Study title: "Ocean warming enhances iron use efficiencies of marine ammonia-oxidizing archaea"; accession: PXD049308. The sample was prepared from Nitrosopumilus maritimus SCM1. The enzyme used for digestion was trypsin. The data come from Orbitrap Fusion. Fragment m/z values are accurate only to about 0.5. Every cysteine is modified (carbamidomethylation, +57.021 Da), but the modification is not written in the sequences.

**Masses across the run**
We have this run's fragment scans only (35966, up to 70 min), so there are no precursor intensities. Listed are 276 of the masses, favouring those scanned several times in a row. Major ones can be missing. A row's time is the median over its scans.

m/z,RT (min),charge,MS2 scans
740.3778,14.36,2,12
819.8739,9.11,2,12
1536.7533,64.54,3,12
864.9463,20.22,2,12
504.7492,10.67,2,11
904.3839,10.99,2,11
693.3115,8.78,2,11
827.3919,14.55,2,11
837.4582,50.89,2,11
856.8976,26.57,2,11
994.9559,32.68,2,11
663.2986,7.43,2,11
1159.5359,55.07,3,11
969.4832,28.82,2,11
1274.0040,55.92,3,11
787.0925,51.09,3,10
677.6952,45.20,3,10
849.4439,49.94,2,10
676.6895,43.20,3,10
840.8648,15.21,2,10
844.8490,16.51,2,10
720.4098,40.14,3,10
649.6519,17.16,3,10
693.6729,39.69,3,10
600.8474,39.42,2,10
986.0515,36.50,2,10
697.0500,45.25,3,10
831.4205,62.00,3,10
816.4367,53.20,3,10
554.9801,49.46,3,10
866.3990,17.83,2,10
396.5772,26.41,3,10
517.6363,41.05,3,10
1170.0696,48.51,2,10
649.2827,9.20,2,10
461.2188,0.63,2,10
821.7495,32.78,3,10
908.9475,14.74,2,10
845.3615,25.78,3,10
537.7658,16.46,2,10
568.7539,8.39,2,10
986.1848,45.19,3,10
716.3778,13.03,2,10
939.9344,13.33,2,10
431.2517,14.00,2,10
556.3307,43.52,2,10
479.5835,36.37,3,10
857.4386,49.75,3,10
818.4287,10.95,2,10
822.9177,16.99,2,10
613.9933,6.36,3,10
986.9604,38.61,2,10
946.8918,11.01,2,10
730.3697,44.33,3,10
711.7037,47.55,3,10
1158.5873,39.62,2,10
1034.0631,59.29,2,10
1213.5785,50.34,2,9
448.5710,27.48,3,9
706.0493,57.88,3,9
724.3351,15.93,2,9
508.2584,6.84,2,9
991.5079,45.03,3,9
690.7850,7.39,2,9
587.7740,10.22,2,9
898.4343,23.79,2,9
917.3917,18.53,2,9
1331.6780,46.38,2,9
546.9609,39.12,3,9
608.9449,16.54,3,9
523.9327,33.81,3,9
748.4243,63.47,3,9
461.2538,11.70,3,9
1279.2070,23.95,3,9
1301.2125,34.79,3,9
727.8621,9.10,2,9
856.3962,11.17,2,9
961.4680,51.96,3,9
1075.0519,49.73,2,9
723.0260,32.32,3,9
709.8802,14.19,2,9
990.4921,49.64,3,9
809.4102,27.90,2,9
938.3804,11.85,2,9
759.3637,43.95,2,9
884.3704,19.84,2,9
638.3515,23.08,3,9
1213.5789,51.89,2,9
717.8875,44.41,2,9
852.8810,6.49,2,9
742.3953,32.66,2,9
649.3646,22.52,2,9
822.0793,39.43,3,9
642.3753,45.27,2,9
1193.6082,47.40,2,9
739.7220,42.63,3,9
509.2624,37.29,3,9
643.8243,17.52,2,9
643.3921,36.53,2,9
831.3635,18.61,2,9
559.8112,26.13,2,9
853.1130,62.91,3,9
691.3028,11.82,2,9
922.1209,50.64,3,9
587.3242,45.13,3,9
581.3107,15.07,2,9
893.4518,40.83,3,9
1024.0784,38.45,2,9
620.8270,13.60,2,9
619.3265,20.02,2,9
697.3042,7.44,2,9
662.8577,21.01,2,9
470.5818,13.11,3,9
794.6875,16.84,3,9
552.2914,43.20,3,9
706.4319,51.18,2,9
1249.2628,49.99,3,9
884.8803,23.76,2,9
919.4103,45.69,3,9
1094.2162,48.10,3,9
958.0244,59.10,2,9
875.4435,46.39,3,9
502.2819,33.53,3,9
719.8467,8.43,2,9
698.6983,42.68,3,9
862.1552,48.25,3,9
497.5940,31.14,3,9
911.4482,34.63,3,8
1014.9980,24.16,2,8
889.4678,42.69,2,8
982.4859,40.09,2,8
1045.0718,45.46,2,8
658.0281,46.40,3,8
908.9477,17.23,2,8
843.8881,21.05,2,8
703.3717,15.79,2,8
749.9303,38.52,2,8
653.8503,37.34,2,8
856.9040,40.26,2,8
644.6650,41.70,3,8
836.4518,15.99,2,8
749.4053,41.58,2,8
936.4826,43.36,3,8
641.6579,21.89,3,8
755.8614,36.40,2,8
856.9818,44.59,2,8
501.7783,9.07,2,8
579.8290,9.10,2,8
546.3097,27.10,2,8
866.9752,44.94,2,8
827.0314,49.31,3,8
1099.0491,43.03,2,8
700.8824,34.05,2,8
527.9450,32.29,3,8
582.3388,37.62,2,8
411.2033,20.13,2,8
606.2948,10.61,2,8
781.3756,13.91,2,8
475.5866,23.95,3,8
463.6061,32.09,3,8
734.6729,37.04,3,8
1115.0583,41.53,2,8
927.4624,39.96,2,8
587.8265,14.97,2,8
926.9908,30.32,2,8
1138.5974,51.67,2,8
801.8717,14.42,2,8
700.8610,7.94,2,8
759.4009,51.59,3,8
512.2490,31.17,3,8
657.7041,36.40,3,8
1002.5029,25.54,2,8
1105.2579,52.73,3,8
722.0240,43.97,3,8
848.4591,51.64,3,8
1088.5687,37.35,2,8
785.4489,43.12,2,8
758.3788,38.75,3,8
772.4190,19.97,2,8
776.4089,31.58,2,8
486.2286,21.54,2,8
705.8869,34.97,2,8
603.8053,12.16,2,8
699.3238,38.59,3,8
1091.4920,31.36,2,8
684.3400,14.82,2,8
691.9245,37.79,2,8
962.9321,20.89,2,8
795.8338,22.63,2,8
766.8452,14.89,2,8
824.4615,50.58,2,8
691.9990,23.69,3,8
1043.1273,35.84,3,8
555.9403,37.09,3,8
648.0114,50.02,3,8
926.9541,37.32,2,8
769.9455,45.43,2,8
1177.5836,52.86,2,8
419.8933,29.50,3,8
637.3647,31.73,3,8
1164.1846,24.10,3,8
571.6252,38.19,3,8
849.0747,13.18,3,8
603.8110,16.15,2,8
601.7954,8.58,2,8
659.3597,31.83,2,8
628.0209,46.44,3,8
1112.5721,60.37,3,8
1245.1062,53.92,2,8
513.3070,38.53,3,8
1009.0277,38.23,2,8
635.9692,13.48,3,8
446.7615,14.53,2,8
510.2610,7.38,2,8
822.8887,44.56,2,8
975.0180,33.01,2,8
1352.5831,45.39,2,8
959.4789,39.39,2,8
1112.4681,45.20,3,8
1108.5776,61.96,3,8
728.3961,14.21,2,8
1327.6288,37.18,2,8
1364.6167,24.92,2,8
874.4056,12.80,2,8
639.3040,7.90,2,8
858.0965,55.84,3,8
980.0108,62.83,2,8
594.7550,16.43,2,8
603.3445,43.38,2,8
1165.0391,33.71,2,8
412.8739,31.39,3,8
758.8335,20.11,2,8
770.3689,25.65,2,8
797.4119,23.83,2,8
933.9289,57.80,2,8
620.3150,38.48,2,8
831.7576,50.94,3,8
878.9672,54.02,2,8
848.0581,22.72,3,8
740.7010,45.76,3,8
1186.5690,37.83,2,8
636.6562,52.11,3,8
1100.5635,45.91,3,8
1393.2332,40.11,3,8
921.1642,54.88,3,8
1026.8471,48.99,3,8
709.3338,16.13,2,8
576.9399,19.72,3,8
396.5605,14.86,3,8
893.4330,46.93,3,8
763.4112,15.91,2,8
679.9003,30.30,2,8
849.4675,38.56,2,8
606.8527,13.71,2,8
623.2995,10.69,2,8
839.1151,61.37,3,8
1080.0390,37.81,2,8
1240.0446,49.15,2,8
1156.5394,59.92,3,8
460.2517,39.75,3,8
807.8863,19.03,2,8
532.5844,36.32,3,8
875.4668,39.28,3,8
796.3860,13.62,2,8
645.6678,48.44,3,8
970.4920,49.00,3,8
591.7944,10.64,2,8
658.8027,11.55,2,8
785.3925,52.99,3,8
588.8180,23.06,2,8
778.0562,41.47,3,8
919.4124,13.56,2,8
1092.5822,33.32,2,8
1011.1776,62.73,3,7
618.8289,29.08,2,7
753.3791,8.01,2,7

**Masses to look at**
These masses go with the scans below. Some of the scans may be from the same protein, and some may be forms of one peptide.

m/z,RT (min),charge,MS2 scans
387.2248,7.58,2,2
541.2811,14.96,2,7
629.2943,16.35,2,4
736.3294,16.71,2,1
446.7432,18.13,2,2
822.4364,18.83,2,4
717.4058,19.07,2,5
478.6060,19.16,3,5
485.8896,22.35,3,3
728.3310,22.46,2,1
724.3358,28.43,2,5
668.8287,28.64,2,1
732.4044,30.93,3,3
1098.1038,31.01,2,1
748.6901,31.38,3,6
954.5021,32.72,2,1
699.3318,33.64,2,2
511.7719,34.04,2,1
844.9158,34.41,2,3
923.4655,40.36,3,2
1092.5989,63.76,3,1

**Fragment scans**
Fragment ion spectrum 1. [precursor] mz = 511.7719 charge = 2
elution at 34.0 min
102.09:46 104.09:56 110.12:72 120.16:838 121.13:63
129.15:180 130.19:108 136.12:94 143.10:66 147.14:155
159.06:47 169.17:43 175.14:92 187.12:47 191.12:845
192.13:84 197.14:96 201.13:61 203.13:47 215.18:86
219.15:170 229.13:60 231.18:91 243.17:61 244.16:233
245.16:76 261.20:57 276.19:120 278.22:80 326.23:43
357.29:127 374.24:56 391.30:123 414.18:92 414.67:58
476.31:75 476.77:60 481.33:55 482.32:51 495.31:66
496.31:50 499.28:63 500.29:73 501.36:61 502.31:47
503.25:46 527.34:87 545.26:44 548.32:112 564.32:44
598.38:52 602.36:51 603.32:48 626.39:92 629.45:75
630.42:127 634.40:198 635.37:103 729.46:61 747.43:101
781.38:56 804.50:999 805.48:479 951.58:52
Suggested sequence: AFGLNELMK
Reliability: 99%
Labelled peaks: {"147.14": "y1", "278.22": "y2", "391.30": "y3", "634.40": "y5", "747.43": "y6", "804.50": "y7", "951.58": "y8", "476.31": "y8²⁺", "219.15": "b2", "276.19": "b3", "129.15": "y1-H2O", "261.20": "y2-NH3", "729.46": "y6-H2O", "201.13": "b2-H2O", "191.12": "a2", "104.09": "immonium M", "120.16": "immonium F", "635.37": "y5 iso1", "805.48": "y7 iso1"}

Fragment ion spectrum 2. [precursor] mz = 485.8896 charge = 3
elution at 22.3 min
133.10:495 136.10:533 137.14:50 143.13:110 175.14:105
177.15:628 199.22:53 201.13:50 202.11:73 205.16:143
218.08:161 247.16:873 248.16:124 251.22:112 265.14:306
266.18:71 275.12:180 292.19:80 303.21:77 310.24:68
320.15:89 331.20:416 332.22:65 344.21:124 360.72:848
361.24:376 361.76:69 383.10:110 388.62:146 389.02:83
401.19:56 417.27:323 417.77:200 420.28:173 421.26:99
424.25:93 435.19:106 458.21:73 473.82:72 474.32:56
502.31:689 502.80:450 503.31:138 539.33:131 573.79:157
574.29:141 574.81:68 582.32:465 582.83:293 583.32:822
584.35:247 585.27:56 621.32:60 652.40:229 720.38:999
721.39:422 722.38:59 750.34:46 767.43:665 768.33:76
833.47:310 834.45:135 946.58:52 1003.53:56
Suggested sequence: EYCGLIHYNMR
Reliability: 99%
Labelled peaks: {"175.14": "y1", "420.28": "y3", "583.32": "y4", "292.19": "y4²⁺", "720.38": "y5", "360.72": "y5²⁺", "833.47": "y6", "417.27": "y6²⁺", "946.58": "y7", "473.82": "y7²⁺", "1003.53": "y8", "502.31": "y8²⁺", "582.32": "y9²⁺", "388.62": "y9³⁺", "275.12": "b2-H2O", "435.19": "b3-H2O", "303.21": "b5-H2O²⁺", "265.14": "a2", "136.10": "immonium Y", "584.35": "y4 iso1", "721.39": "y5 iso1", "834.45": "y6 iso1"}

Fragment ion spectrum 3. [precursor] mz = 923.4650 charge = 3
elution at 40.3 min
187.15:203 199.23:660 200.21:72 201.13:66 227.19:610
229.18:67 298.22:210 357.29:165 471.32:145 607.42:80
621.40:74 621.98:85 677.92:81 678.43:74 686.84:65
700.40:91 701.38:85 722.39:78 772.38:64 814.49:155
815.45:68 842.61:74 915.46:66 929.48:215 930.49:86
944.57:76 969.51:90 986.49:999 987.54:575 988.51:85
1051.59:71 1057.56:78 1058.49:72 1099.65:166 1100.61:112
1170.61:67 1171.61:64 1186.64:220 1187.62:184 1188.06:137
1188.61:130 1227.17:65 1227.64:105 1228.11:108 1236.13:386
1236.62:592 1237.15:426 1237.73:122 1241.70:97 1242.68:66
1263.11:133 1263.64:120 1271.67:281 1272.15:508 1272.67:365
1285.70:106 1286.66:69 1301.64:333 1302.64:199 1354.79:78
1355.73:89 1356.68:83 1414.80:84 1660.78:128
Suggested sequence: IIAPSWNTDKDLIDSIGDNNDNPIK
Reliability: 99%
Labelled peaks: {"357.29": "y3", "471.32": "y4", "700.40": "y6", "814.49": "y7", "929.48": "y8", "986.49": "y9", "1099.65": "y10", "1186.64": "y11", "1301.64": "y12", "1414.80": "y13", "1236.13": "y22²⁺", "1271.67": "y23²⁺", "227.19": "b2", "298.22": "b3", "1241.70": "b11", "621.40": "b11²⁺", "1354.79": "b12", "677.92": "b12²⁺", "1227.17": "y22-H2O²⁺", "199.23": "a2", "815.45": "y7 iso1", "930.49": "y8 iso1", "987.54": "y9 iso1", "1100.61": "y10 iso1", "1242.68": "b11 iso1", "1302.64": "y12 iso1"}

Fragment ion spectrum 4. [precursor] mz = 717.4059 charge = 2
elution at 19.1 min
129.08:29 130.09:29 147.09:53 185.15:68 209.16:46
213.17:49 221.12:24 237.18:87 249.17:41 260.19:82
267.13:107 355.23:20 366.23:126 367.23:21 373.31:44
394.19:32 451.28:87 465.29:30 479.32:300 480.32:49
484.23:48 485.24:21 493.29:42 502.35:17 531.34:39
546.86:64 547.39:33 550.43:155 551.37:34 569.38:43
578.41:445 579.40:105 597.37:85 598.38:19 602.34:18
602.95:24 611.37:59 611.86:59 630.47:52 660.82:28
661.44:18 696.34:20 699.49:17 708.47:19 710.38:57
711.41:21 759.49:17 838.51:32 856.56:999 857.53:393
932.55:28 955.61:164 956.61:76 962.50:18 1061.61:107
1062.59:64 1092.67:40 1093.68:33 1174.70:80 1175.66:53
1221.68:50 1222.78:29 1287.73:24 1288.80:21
Suggested sequence: LVEHVPEGAEIIK
Reliability: 99%
Labelled peaks: {"147.09": "y1", "260.19": "y2", "373.31": "y3", "502.35": "y4", "630.47": "y6", "759.49": "y7", "856.56": "y8", "955.61": "y9", "1092.67": "y10", "546.86": "y10²⁺", "1221.68": "y11", "611.37": "y11²⁺", "213.17": "b2", "479.32": "b4", "578.41": "b5", "932.55": "b9", "1061.61": "b10", "1174.70": "b11", "1287.73": "b12", "129.08": "y1-H2O", "130.09": "y1-NH3", "838.51": "y8-H2O", "185.15": "a2", "451.28": "a4", "550.43": "a5", "480.32": "b4 iso1", "579.40": "b5 iso1", "857.53": "y8 iso1", "956.61": "y9 iso1", "1062.59": "b10 iso1", "1093.68": "y10 iso1", "1175.66": "b11 iso1", "1222.78": "y11 iso1", "1288.80": "b12 iso1"}

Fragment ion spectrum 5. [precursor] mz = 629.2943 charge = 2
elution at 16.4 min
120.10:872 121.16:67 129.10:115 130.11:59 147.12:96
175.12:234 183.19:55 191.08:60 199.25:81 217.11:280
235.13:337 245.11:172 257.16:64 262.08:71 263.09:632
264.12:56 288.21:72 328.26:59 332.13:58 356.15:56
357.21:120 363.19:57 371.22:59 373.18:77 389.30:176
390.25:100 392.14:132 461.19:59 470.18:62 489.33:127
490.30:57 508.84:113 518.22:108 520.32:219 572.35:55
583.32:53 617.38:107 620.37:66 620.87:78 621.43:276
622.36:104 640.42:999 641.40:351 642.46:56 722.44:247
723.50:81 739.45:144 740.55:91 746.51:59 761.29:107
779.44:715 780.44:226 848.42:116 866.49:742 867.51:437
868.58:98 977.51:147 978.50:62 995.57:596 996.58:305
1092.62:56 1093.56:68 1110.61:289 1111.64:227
Suggested sequence: FDESGTTMTIR
Reliability: 99%
Labelled peaks: {"175.12": "y1", "288.21": "y2", "389.30": "y3", "520.32": "y4", "621.43": "y5", "722.44": "y6", "779.44": "y7", "866.49": "y8", "995.57": "y9", "1110.61": "y10", "263.09": "b2", "392.14": "b3", "371.22": "y3-H2O", "848.42": "y8-H2O", "977.51": "y9-H2O", "489.33": "y9-H2O²⁺", "1092.62": "y10-H2O", "1093.56": "y10-NH3", "245.11": "b2-H2O", "461.19": "b4-H2O", "518.22": "b5-H2O", "235.13": "a2", "620.37": "precursor-H2O²⁺", "622.36": "y5 iso1", "723.50": "y6 iso1", "780.44": "y7 iso1", "867.51": "y8 iso1", "996.58": "y9 iso1", "1111.64": "y10 iso1"}

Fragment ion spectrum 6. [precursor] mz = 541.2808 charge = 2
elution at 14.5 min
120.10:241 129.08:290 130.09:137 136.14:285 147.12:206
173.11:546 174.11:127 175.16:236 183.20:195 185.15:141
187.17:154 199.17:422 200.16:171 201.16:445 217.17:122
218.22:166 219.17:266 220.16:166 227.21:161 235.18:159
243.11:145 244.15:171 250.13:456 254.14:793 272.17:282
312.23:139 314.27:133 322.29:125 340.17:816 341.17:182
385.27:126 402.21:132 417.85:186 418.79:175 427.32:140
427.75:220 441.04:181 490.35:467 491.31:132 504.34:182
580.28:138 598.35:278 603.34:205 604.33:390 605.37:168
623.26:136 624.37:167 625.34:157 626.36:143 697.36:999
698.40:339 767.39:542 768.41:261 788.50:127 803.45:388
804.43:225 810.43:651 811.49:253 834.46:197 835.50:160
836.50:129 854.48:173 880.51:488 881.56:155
Suggested sequence: GTLIVEEPHS
Reliability: 99%
Labelled peaks: {"243.11": "y2", "340.17": "y3", "598.35": "y5", "697.36": "y6", "810.43": "y7", "272.17": "b3", "385.27": "b4", "580.28": "y5-H2O", "254.14": "b3-H2O", "244.15": "a3", "698.40": "y6 iso1", "811.49": "y7 iso1"}

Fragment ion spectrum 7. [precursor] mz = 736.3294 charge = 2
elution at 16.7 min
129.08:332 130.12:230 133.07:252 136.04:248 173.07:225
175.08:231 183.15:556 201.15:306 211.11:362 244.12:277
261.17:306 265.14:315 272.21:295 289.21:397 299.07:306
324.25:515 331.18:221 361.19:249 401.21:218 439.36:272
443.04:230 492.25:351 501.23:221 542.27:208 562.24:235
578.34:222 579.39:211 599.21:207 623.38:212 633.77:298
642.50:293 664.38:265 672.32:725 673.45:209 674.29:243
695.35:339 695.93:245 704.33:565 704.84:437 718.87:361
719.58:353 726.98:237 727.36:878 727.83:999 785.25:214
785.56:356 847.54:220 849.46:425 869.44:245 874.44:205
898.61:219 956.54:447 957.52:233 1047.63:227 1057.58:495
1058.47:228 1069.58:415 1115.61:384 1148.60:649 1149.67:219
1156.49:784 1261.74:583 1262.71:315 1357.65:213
Against scan 2, this peptide measures about 16.00 Da heavier. The peaks in common include scan 2's y1. Shifted by that mass: that scan's y4 to 599.21, y6 to 849.46.
Suggested sequence: EYCGLIHYNM[+15.9949]R
Reliability: 90%
Labelled peaks: {"175.08": "y1", "599.21": "y4", "849.46": "y6", "623.38": "b5", "492.25": "b4-H2O", "265.14": "a2", "727.36": "precursor-H2O²⁺", "136.04": "immonium Y"}

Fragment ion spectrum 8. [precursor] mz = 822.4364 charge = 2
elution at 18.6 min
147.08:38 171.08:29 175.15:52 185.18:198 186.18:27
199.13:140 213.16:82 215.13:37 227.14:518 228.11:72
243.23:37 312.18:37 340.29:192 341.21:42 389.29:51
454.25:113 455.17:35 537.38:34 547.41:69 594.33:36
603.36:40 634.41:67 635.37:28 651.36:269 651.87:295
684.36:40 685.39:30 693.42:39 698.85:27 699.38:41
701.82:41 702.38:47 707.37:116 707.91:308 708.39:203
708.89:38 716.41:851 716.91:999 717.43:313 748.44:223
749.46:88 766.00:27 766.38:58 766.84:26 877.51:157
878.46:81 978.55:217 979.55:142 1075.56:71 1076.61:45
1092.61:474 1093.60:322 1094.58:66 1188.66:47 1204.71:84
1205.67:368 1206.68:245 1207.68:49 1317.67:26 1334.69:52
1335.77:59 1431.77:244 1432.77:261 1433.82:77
Suggested sequence: IVPEINTENSGTTIR
Reliability: 99%
Labelled peaks: {"175.15": "y1", "389.29": "y3", "547.41": "y5", "634.41": "y6", "748.44": "y7", "877.51": "y8", "978.55": "y9", "1092.61": "y10", "1205.67": "y11", "603.36": "y11²⁺", "1334.69": "y12", "1431.77": "y13", "716.41": "y13²⁺", "766.00": "y14²⁺", "213.16": "b2", "1075.56": "y10-NH3", "1188.66": "y11-NH3", "594.33": "y11-H2O²⁺", "1317.67": "y12-NH3", "707.37": "y13-H2O²⁺", "185.18": "a2", "635.37": "y6 iso1", "878.46": "y8 iso1", "979.55": "y9 iso1", "1076.61": "y10-NH3 iso1", "1093.60": "y10 iso1", "1206.68": "y11 iso1", "1432.77": "y13 iso1"}

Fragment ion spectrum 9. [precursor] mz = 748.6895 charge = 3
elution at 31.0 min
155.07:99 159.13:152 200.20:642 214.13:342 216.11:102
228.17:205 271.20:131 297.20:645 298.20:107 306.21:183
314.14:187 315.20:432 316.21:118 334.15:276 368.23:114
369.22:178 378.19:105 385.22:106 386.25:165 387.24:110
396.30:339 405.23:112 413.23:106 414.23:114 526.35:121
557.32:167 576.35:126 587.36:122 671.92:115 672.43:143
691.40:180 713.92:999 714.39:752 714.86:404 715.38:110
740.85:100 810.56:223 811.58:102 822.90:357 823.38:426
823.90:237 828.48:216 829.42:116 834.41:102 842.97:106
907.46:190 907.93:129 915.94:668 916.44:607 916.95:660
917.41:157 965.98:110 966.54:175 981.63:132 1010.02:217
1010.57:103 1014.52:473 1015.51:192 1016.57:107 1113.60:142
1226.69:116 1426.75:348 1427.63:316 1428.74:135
Suggested sequence: VNTVWFAPTDVGEHDIQCR
Reliability: 99%
Labelled peaks: {"576.35": "y4", "691.40": "y5", "828.48": "y6", "1014.52": "y8", "1113.60": "y9", "1426.75": "y12", "713.92": "y12²⁺", "822.90": "y14²⁺", "915.94": "y15²⁺", "214.13": "b2", "315.20": "b3", "414.23": "b4", "297.20": "b3-H2O", "396.30": "b4-H2O", "557.32": "y9²⁺ or b10-H2O²⁺", "159.13": "immonium W", "829.42": "y6 iso1", "1015.51": "y8 iso1", "1427.63": "y12 iso1"}

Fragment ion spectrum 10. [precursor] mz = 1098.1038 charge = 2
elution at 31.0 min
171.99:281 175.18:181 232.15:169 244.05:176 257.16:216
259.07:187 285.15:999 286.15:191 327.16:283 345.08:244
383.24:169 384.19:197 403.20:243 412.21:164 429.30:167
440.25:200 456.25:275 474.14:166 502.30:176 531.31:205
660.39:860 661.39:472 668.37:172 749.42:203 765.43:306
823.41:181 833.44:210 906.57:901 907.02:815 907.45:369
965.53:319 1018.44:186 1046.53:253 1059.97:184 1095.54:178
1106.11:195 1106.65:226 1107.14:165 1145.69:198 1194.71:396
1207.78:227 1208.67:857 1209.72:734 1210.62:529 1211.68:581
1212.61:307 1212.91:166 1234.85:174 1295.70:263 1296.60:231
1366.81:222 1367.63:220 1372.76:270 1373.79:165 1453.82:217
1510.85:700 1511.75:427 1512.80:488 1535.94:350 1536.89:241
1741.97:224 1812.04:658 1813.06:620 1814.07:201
Suggested sequence: GNIVPTQIIDNEKIPTDISK
Reliability: 90%
Labelled peaks: {"660.39": "y6", "1372.76": "y12", "1812.04": "y16", "906.57": "y16²⁺", "171.99": "b2", "285.15": "b3", "384.19": "b4", "823.41": "b8", "1535.94": "b14", "257.16": "a3", "661.39": "y6 iso1", "1373.79": "y12 iso1", "1536.89": "b14 iso1", "1813.06": "y16 iso1"}

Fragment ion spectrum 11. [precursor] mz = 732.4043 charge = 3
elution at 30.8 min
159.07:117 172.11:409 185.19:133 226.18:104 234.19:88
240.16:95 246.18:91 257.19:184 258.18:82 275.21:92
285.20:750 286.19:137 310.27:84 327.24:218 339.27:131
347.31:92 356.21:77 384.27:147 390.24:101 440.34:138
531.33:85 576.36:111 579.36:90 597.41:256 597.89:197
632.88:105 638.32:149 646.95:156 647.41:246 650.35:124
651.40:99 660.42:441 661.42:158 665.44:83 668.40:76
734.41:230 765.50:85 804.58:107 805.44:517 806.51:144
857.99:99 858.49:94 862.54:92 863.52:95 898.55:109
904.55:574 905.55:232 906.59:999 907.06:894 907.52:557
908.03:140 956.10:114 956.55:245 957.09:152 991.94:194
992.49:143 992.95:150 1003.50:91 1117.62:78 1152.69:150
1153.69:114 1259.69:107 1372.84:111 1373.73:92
Same neutral mass as scan 10, in a different charge state and at about the same time. Shared peaks include scan 10's b2, b3, b4, y6, y12 and y16²⁺.
Suggested sequence: GNIVPTQIIDNEKIPTDISK
Reliability: 90%
Labelled peaks: {"234.19": "y2", "347.31": "y3", "660.42": "y6", "1259.69": "y11", "1372.84": "y12", "857.99": "y15²⁺", "906.59": "y16²⁺", "956.10": "y17²⁺", "172.11": "b2", "285.20": "b3", "384.27": "b4", "805.44": "b8-H2O", "257.19": "a3", "661.42": "y6 iso1", "1373.73": "y12 iso1"}

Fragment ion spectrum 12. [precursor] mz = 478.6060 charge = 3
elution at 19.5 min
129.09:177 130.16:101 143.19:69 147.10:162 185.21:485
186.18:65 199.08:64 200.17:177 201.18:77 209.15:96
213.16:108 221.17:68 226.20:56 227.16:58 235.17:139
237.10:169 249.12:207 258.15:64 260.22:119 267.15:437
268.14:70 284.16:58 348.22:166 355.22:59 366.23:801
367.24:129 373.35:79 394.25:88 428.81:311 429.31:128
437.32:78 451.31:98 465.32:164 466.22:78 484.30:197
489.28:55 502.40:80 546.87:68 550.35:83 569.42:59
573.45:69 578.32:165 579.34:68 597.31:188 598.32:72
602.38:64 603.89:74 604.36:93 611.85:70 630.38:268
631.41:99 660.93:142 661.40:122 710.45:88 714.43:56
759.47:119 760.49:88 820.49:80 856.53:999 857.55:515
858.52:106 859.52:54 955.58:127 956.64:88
The same neutral mass as scan 4, in a different charge state and at about the same time. Shared peaks include that scan's y2, y3, y4, y6, y7, y8, y9 and y10²⁺.
Suggested sequence: LVEHVPEGAEIIK
Reliability: 99%
Labelled peaks: {"147.10": "y1", "260.22": "y2", "373.35": "y3", "502.40": "y4", "573.45": "y5", "630.38": "y6", "759.47": "y7", "856.53": "y8", "428.81": "y8²⁺", "955.58": "y9", "546.87": "y10²⁺", "660.93": "y12²⁺", "213.16": "b2", "578.32": "b5", "129.09": "y1-H2O", "355.22": "y3-H2O", "484.30": "y4-H2O", "602.38": "y11-H2O²⁺", "185.21": "a2", "451.31": "a4", "550.35": "a5", "579.34": "b5 iso1", "631.41": "y6 iso1", "857.55": "y8 iso1", "956.64": "y9 iso1"}

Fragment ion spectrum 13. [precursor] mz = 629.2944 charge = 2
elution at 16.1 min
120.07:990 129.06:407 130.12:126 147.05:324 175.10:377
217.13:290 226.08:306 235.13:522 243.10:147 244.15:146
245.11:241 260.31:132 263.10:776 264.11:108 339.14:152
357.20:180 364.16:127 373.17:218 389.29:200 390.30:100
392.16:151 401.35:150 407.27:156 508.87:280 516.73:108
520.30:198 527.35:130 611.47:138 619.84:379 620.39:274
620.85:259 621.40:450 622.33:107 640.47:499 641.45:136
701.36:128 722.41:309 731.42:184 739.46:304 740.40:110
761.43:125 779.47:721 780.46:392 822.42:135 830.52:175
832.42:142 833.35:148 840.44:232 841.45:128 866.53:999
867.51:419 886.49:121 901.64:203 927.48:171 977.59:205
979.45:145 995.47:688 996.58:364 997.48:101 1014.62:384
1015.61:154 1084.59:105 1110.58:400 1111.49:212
The same precursor as scan 5 and at about the same time. Shared peaks include that scan's y3, y4, y5, y6, y7, y8, y9 and y10.
Suggested sequence: FDESGTTMTIR
Reliability: 99%
Labelled peaks: {"175.10": "y1", "389.29": "y3", "520.30": "y4", "621.40": "y5", "722.41": "y6", "779.47": "y7", "866.53": "y8", "995.47": "y9", "1110.58": "y10", "263.10": "b2", "392.16": "b3", "761.43": "y7-H2O", "245.11": "b2-H2O", "235.13": "a2", "364.16": "a3", "619.84": "precursor-H2O²⁺", "622.33": "y5 iso1", "780.46": "y7 iso1", "867.51": "y8 iso1", "996.58": "y9 iso1", "1111.49": "y10 iso1"}

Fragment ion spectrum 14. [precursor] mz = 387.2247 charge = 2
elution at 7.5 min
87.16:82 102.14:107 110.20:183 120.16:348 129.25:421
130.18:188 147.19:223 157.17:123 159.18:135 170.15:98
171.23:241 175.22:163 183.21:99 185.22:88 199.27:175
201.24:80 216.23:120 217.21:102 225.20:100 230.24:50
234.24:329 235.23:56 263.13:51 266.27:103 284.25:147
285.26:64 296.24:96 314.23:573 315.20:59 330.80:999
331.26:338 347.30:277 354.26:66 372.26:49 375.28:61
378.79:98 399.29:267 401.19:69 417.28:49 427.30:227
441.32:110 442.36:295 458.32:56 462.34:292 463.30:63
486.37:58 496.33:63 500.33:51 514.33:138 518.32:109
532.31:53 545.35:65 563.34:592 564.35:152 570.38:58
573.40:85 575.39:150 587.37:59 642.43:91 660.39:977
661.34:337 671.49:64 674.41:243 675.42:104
Relative to scan 11, this peptide measures about 1421.76 Da lighter. Recurring here: that scan's y2, y3 and y6.
Suggested sequence: IPTDISK
Reliability: 99%
Labelled peaks: {"147.19": "y1", "234.24": "y2", "347.30": "y3", "462.34": "y4", "563.34": "y5", "660.39": "y6", "330.80": "y6²⁺", "427.30": "b4", "129.25": "y1-H2O", "216.23": "y2-H2O", "545.35": "y5-H2O", "642.43": "y6-H2O", "183.21": "a2", "284.25": "a3", "399.29": "a4", "463.30": "y4 iso1", "564.35": "y5 iso1", "661.34": "y6 iso1"}

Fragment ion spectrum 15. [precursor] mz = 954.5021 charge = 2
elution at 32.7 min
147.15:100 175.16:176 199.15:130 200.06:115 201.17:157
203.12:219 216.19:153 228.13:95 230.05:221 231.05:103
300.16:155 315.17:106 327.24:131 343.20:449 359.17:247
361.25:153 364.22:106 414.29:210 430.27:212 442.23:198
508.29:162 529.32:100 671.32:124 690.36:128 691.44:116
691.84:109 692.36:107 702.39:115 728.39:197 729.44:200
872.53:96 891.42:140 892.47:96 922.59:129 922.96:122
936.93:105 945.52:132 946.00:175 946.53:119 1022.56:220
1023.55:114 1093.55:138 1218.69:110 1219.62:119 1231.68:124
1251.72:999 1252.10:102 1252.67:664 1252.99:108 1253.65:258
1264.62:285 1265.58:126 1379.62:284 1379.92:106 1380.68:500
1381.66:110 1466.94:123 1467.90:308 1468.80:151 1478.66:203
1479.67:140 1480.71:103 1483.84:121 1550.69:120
Suggested sequence: DNLVSKPYLDATIATMR
Reliability: 90%
Labelled peaks: {"175.16": "y1", "692.36": "y6", "1251.72": "y11", "1379.62": "y12", "690.36": "y12²⁺", "230.05": "b2", "343.20": "b3", "442.23": "b4", "529.32": "b5", "1483.84": "b14-H2O", "315.17": "a3", "414.29": "a4", "945.52": "precursor-H2O²⁺"}

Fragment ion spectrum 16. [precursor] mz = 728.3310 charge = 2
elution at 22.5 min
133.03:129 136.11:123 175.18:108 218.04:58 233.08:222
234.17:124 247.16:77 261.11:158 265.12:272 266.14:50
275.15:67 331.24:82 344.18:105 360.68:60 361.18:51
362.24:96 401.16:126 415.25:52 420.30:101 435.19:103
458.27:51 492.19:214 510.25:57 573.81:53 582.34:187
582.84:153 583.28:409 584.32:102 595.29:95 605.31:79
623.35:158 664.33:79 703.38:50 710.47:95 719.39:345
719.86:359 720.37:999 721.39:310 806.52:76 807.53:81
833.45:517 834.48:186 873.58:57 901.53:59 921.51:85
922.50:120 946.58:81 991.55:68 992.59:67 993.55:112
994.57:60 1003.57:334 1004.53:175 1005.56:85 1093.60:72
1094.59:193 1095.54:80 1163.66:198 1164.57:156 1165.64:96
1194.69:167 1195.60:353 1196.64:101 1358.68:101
Same neutral mass as scan 2, in a different charge state and at about the same time. Shared peaks include that scan's y3, y4, y5, y5²⁺, y6, y7, y8 and y9²⁺.
Suggested sequence: EYCGLIHYNMR
Reliability: 99%
Labelled peaks: {"175.18": "y1", "420.30": "y3", "583.28": "y4", "720.37": "y5", "360.68": "y5²⁺", "833.45": "y6", "946.58": "y7", "1003.57": "y8", "1163.66": "y9", "582.34": "y9²⁺", "510.25": "b4", "623.35": "b5", "873.58": "b7", "703.38": "y5-NH3", "275.15": "b2-H2O", "435.19": "b3-H2O", "492.19": "b4-H2O", "605.31": "b5-H2O", "265.12": "a2", "595.29": "a5", "719.39": "precursor-H2O²⁺", "136.11": "immonium Y", "584.32": "y4 iso1", "721.39": "y5 iso1", "834.48": "y6 iso1", "1004.53": "y8 iso1", "1164.57": "y9 iso1"}

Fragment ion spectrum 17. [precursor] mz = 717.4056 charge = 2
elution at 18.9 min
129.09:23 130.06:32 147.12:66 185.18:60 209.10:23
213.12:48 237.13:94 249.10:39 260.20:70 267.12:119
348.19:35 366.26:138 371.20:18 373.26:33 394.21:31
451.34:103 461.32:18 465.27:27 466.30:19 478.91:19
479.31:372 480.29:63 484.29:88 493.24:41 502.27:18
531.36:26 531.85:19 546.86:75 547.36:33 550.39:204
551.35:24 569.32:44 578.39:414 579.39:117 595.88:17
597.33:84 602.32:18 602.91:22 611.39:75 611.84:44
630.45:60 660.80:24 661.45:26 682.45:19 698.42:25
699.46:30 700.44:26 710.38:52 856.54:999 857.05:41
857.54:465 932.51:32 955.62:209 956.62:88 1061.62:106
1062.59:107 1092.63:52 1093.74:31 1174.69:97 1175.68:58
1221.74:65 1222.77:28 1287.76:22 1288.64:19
The same neutral mass as scan 12, at another charge. Recurring here: scan 12's b5, y1, y2, y3, y6, y8, y9 and y10²⁺.
Suggested sequence: LVEHVPEGAEIIK
Reliability: 99%
Labelled peaks: {"147.12": "y1", "260.20": "y2", "373.26": "y3", "630.45": "y6", "856.54": "y8", "955.62": "y9", "1092.63": "y10", "546.86": "y10²⁺", "1221.74": "y11", "611.39": "y11²⁺", "213.12": "b2", "479.31": "b4", "578.39": "b5", "932.51": "b9", "1061.62": "b10", "531.36": "b10²⁺", "1174.69": "b11", "1287.76": "b12", "129.09": "y1-H2O", "130.06": "y1-NH3", "484.29": "y4-H2O", "461.32": "b4-H2O", "185.18": "a2", "451.34": "a4", "550.39": "a5", "480.29": "b4 iso1", "579.39": "b5 iso1", "956.62": "y9 iso1", "1093.74": "y10 iso1", "1175.68": "b11 iso1", "1222.77": "y11 iso1", "1288.64": "b12 iso1"}

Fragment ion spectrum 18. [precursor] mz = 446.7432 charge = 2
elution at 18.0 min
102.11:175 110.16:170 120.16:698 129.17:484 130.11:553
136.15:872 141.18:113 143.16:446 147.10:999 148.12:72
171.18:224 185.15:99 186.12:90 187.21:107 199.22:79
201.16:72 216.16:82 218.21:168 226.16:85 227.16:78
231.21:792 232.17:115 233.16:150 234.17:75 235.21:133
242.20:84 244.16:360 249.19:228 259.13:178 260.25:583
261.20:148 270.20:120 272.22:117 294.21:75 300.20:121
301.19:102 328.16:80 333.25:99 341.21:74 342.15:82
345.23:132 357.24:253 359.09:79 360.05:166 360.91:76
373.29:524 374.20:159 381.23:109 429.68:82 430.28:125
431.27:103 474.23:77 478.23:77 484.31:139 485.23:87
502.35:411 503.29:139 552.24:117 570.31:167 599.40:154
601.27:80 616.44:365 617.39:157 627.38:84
Suggested sequence: EFNEIIK
Reliability: 99%
Labelled peaks: {"147.10": "y1", "260.25": "y2", "373.29": "y3", "502.35": "y4", "616.44": "y5", "129.17": "y1-H2O", "130.11": "y1-NH3", "242.20": "y2-H2O", "484.31": "y4-H2O", "599.40": "y5-NH3", "259.13": "b2-H2O", "102.11": "a1", "249.19": "a2", "120.16": "immonium F", "503.29": "y4 iso1", "617.39": "y5 iso1"}

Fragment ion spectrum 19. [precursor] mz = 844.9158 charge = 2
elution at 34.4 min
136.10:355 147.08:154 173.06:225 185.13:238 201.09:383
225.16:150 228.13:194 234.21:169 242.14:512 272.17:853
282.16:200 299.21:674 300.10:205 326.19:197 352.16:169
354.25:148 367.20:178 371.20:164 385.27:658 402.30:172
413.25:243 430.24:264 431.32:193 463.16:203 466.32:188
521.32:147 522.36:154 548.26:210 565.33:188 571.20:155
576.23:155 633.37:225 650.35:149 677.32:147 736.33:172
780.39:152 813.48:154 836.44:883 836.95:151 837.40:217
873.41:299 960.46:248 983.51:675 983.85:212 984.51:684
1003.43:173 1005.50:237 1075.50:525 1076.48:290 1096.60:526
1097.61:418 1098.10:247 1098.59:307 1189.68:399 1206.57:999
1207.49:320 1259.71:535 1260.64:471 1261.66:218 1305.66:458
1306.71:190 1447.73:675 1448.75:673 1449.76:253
Suggested sequence: IQGMYIFGEETSVSK
Reliability: 99%
Labelled peaks: {"147.08": "y1", "234.21": "y2", "521.32": "y5", "650.35": "y6", "836.44": "y8", "983.51": "y9", "1096.60": "y10", "1259.71": "y11", "1447.73": "y13", "242.14": "b2", "299.21": "b3", "430.24": "b4", "633.37": "y6-NH3", "225.16": "b2-NH3", "282.16": "b3-NH3", "413.25": "b4-NH3", "576.23": "b5-NH3", "565.33": "a5", "402.30": "a4 or y4-H2O", "136.10": "immonium Y", "1097.61": "y10 iso1", "1260.64": "y11 iso1", "1448.75": "y13 iso1"}

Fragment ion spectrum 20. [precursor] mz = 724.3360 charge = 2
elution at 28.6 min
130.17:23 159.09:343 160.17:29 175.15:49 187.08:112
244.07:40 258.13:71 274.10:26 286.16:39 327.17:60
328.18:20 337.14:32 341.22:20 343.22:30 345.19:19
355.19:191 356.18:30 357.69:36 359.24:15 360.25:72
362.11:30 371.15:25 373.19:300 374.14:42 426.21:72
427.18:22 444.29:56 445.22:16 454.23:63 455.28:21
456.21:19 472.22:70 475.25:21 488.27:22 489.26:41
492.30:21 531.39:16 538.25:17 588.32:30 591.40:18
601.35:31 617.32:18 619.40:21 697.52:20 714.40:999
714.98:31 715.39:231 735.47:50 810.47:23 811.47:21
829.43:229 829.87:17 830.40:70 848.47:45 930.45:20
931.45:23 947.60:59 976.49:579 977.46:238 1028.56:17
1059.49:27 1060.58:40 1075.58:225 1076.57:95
Suggested sequence: EGWVFDPQEGQR
Reliability: 99%
Labelled peaks: {"175.15": "y1", "360.25": "y3", "489.26": "y4", "617.32": "y5", "714.40": "y6", "357.69": "y6²⁺", "829.43": "y7", "976.49": "y8", "1075.58": "y9", "187.08": "b2", "373.19": "b3", "619.40": "b5", "286.16": "y2-NH3", "343.22": "y3-NH3", "355.19": "b3-H2O", "454.23": "b4-H2O", "601.35": "b5-H2O", "345.19": "a3", "444.29": "a4", "931.45": "a8", "374.14": "b3 iso1", "977.46": "y8 iso1", "1076.57": "y9 iso1"}

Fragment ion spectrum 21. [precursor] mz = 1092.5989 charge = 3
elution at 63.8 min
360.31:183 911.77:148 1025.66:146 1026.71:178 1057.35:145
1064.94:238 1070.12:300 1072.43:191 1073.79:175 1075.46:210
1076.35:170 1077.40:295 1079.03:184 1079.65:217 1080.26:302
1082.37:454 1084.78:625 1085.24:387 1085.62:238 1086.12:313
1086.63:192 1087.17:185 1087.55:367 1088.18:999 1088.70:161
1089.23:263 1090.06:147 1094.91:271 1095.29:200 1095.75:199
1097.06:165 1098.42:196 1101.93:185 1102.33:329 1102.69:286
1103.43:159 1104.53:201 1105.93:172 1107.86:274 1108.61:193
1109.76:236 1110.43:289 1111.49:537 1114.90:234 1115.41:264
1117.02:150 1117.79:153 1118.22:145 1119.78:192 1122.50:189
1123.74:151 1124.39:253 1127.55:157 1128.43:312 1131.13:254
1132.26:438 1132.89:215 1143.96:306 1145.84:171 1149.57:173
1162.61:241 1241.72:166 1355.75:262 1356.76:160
Suggested sequence: FDLSNSPDLLPPLTILALNSENPIEIVNVK
Reliability: 60%
Labelled peaks: {"360.31": "y3", "911.77": "y8", "1025.66": "y9", "1241.72": "y11", "1355.75": "y12", "1087.55": "y20²⁺", "1143.96": "y21²⁺", "1102.33": "b10", "1356.76": "y12 iso1"}

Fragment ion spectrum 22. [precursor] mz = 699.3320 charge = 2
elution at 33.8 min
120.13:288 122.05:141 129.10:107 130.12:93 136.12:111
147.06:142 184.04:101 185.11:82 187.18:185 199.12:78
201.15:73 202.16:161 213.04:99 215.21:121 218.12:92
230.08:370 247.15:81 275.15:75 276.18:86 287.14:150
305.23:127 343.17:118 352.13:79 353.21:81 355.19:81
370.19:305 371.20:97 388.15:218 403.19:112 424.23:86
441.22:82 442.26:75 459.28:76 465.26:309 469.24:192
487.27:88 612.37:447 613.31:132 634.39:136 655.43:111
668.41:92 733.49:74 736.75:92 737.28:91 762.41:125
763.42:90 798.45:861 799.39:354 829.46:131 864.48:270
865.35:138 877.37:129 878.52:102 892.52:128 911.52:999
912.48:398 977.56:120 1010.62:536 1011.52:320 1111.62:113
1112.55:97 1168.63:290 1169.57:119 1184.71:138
Suggested sequence: NDGTVLWFCSAK
Reliability: 99%
Labelled peaks: {"147.06": "y1", "218.12": "y2", "305.23": "y3", "465.26": "y4", "612.37": "y5", "798.45": "y6", "911.52": "y7", "1010.62": "y8", "1111.62": "y9", "1168.63": "y10", "230.08": "b2", "287.14": "b3", "388.15": "b4", "487.27": "b5", "129.10": "y1-H2O", "201.15": "y2-NH3", "213.04": "b2-NH3", "370.19": "b4-H2O", "469.24": "b5-H2O", "202.16": "a2", "459.28": "a5", "120.13": "immonium F", "613.31": "y5 iso1", "799.39": "y6 iso1", "912.48": "y7 iso1", "1011.52": "y8 iso1", "1112.55": "y9 iso1", "1169.57": "y10 iso1"}

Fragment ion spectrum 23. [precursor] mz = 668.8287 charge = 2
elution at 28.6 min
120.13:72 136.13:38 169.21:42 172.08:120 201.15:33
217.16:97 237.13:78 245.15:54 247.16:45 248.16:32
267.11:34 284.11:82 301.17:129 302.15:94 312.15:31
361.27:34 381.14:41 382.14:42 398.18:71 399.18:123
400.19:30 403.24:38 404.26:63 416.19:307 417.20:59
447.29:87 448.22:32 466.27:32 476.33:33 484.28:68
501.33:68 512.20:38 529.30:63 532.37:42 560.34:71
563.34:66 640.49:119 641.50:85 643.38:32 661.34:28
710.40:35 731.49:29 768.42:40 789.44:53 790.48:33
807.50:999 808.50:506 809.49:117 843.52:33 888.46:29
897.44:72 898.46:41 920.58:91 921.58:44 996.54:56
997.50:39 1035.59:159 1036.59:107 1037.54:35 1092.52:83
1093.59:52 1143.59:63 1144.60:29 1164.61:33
Suggested sequence: NGEDIPFSDLTK isolated at M+1
Reliability: 90%
Labelled peaks: {"248.16": "y2", "361.27": "y3", "476.33": "y4", "563.34": "y5", "710.40": "y6", "807.50": "y7", "404.26": "y7²⁺", "920.58": "y8", "1035.59": "y9", "1164.61": "y10", "172.08": "b2", "301.17": "b3", "416.19": "b4", "529.30": "b5", "789.44": "y7-H2O", "284.11": "b3-NH3", "398.18": "b4-H2O", "399.18": "b4-NH3", "512.20": "b5-NH3", "501.33": "a5", "120.13": "immonium F", "400.19": "b4-NH3 iso1", "417.20": "b4 iso1", "808.50": "y7 iso1", "921.58": "y8 iso1", "1036.59": "y9 iso1"}

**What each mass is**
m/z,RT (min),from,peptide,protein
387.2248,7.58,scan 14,IPTDISK,Uncharacterized protein (A9A5S0)
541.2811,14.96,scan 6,GTLIVEEPHS,Cytochrome c oxidase subunit II (A9A1V8)
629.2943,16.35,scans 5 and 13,FDESGTTMTIR,Peptidase (A9A1M5)
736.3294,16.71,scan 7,EYCGLIHYNM[+15.9949]R,Cytochrome c oxidase subunit II (A9A1V8)
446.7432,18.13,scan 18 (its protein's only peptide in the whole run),EFNEIIK,Uncharacterized protein (A9A5T0) (rests on one peptide)
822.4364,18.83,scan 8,IVPEINTENSGTTIR,aroA
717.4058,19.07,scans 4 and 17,LVEHVPEGAEIIK,Cytochrome c oxidase subunit II (A9A1V8)
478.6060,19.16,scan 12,LVEHVPEGAEIIK,Cytochrome c oxidase subunit II (A9A1V8)
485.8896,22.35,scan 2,EYCGLIHYNMR,Cytochrome c oxidase subunit II (A9A1V8)
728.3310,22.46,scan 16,EYCGLIHYNMR,Cytochrome c oxidase subunit II (A9A1V8)
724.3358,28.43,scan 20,EGWVFDPQEGQR,Uncharacterized protein (A9A5S0)
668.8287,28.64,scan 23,NGEDIPFSDLTK isolated at M+1,Hemerythrin-like domain-containing protein (A9A2L0)
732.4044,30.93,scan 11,GNIVPTQIIDNEKIPTDISK,Uncharacterized protein (A9A5S0)
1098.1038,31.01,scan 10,GNIVPTQIIDNEKIPTDISK,Uncharacterized protein (A9A5S0)
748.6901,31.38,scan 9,VNTVWFAPTDVGEHDIQCR,Cytochrome c oxidase subunit II (A9A1V8)
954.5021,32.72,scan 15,DNLVSKPYLDATIATMR,aroA
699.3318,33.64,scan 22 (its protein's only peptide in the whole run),NDGTVLWFCSAK,rpl24e (rests on one peptide)
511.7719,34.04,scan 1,AFGLNELMK,Pyridoxamine 5'-phosphate oxidase-related FMN-binding (A9A4M4)
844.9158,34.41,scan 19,IQGMYIFGEETSVSK,Uncharacterized protein (A9A5S0)
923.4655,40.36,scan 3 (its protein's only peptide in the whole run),IIAPSWNTDKDLIDSIGDNNDNPIK,Uncharacterized protein (A9A462) (rests on one peptide)
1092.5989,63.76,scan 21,FDLSNSPDLLPPLTILALNSENPIEIVNVK (uncertain),"aroA, if the peptide is right"

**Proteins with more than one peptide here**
- Scans 2, 4, 6, 7, 9, 12, 16 and 17: 4 peptides of Cytochrome c oxidase subunit II (Nmar_0183, A9A1V8). These scans cover residues 33-45 and 104-143 of its 143 residues.
- Scans 8 and 15: 2 peptides of 3-phosphoshikimate 1-carboxyvinyltransferase (aroA, A9A231). These scans cover residues 80-94 and 185-201 of its 422 residues. Scan 21 may belong here too.
- Scans 10, 11, 14, 19 and 20: 4 peptides of Uncharacterized protein (Nmar_1179, A9A5S0). These scans cover residues 290-336 of its 381 residues.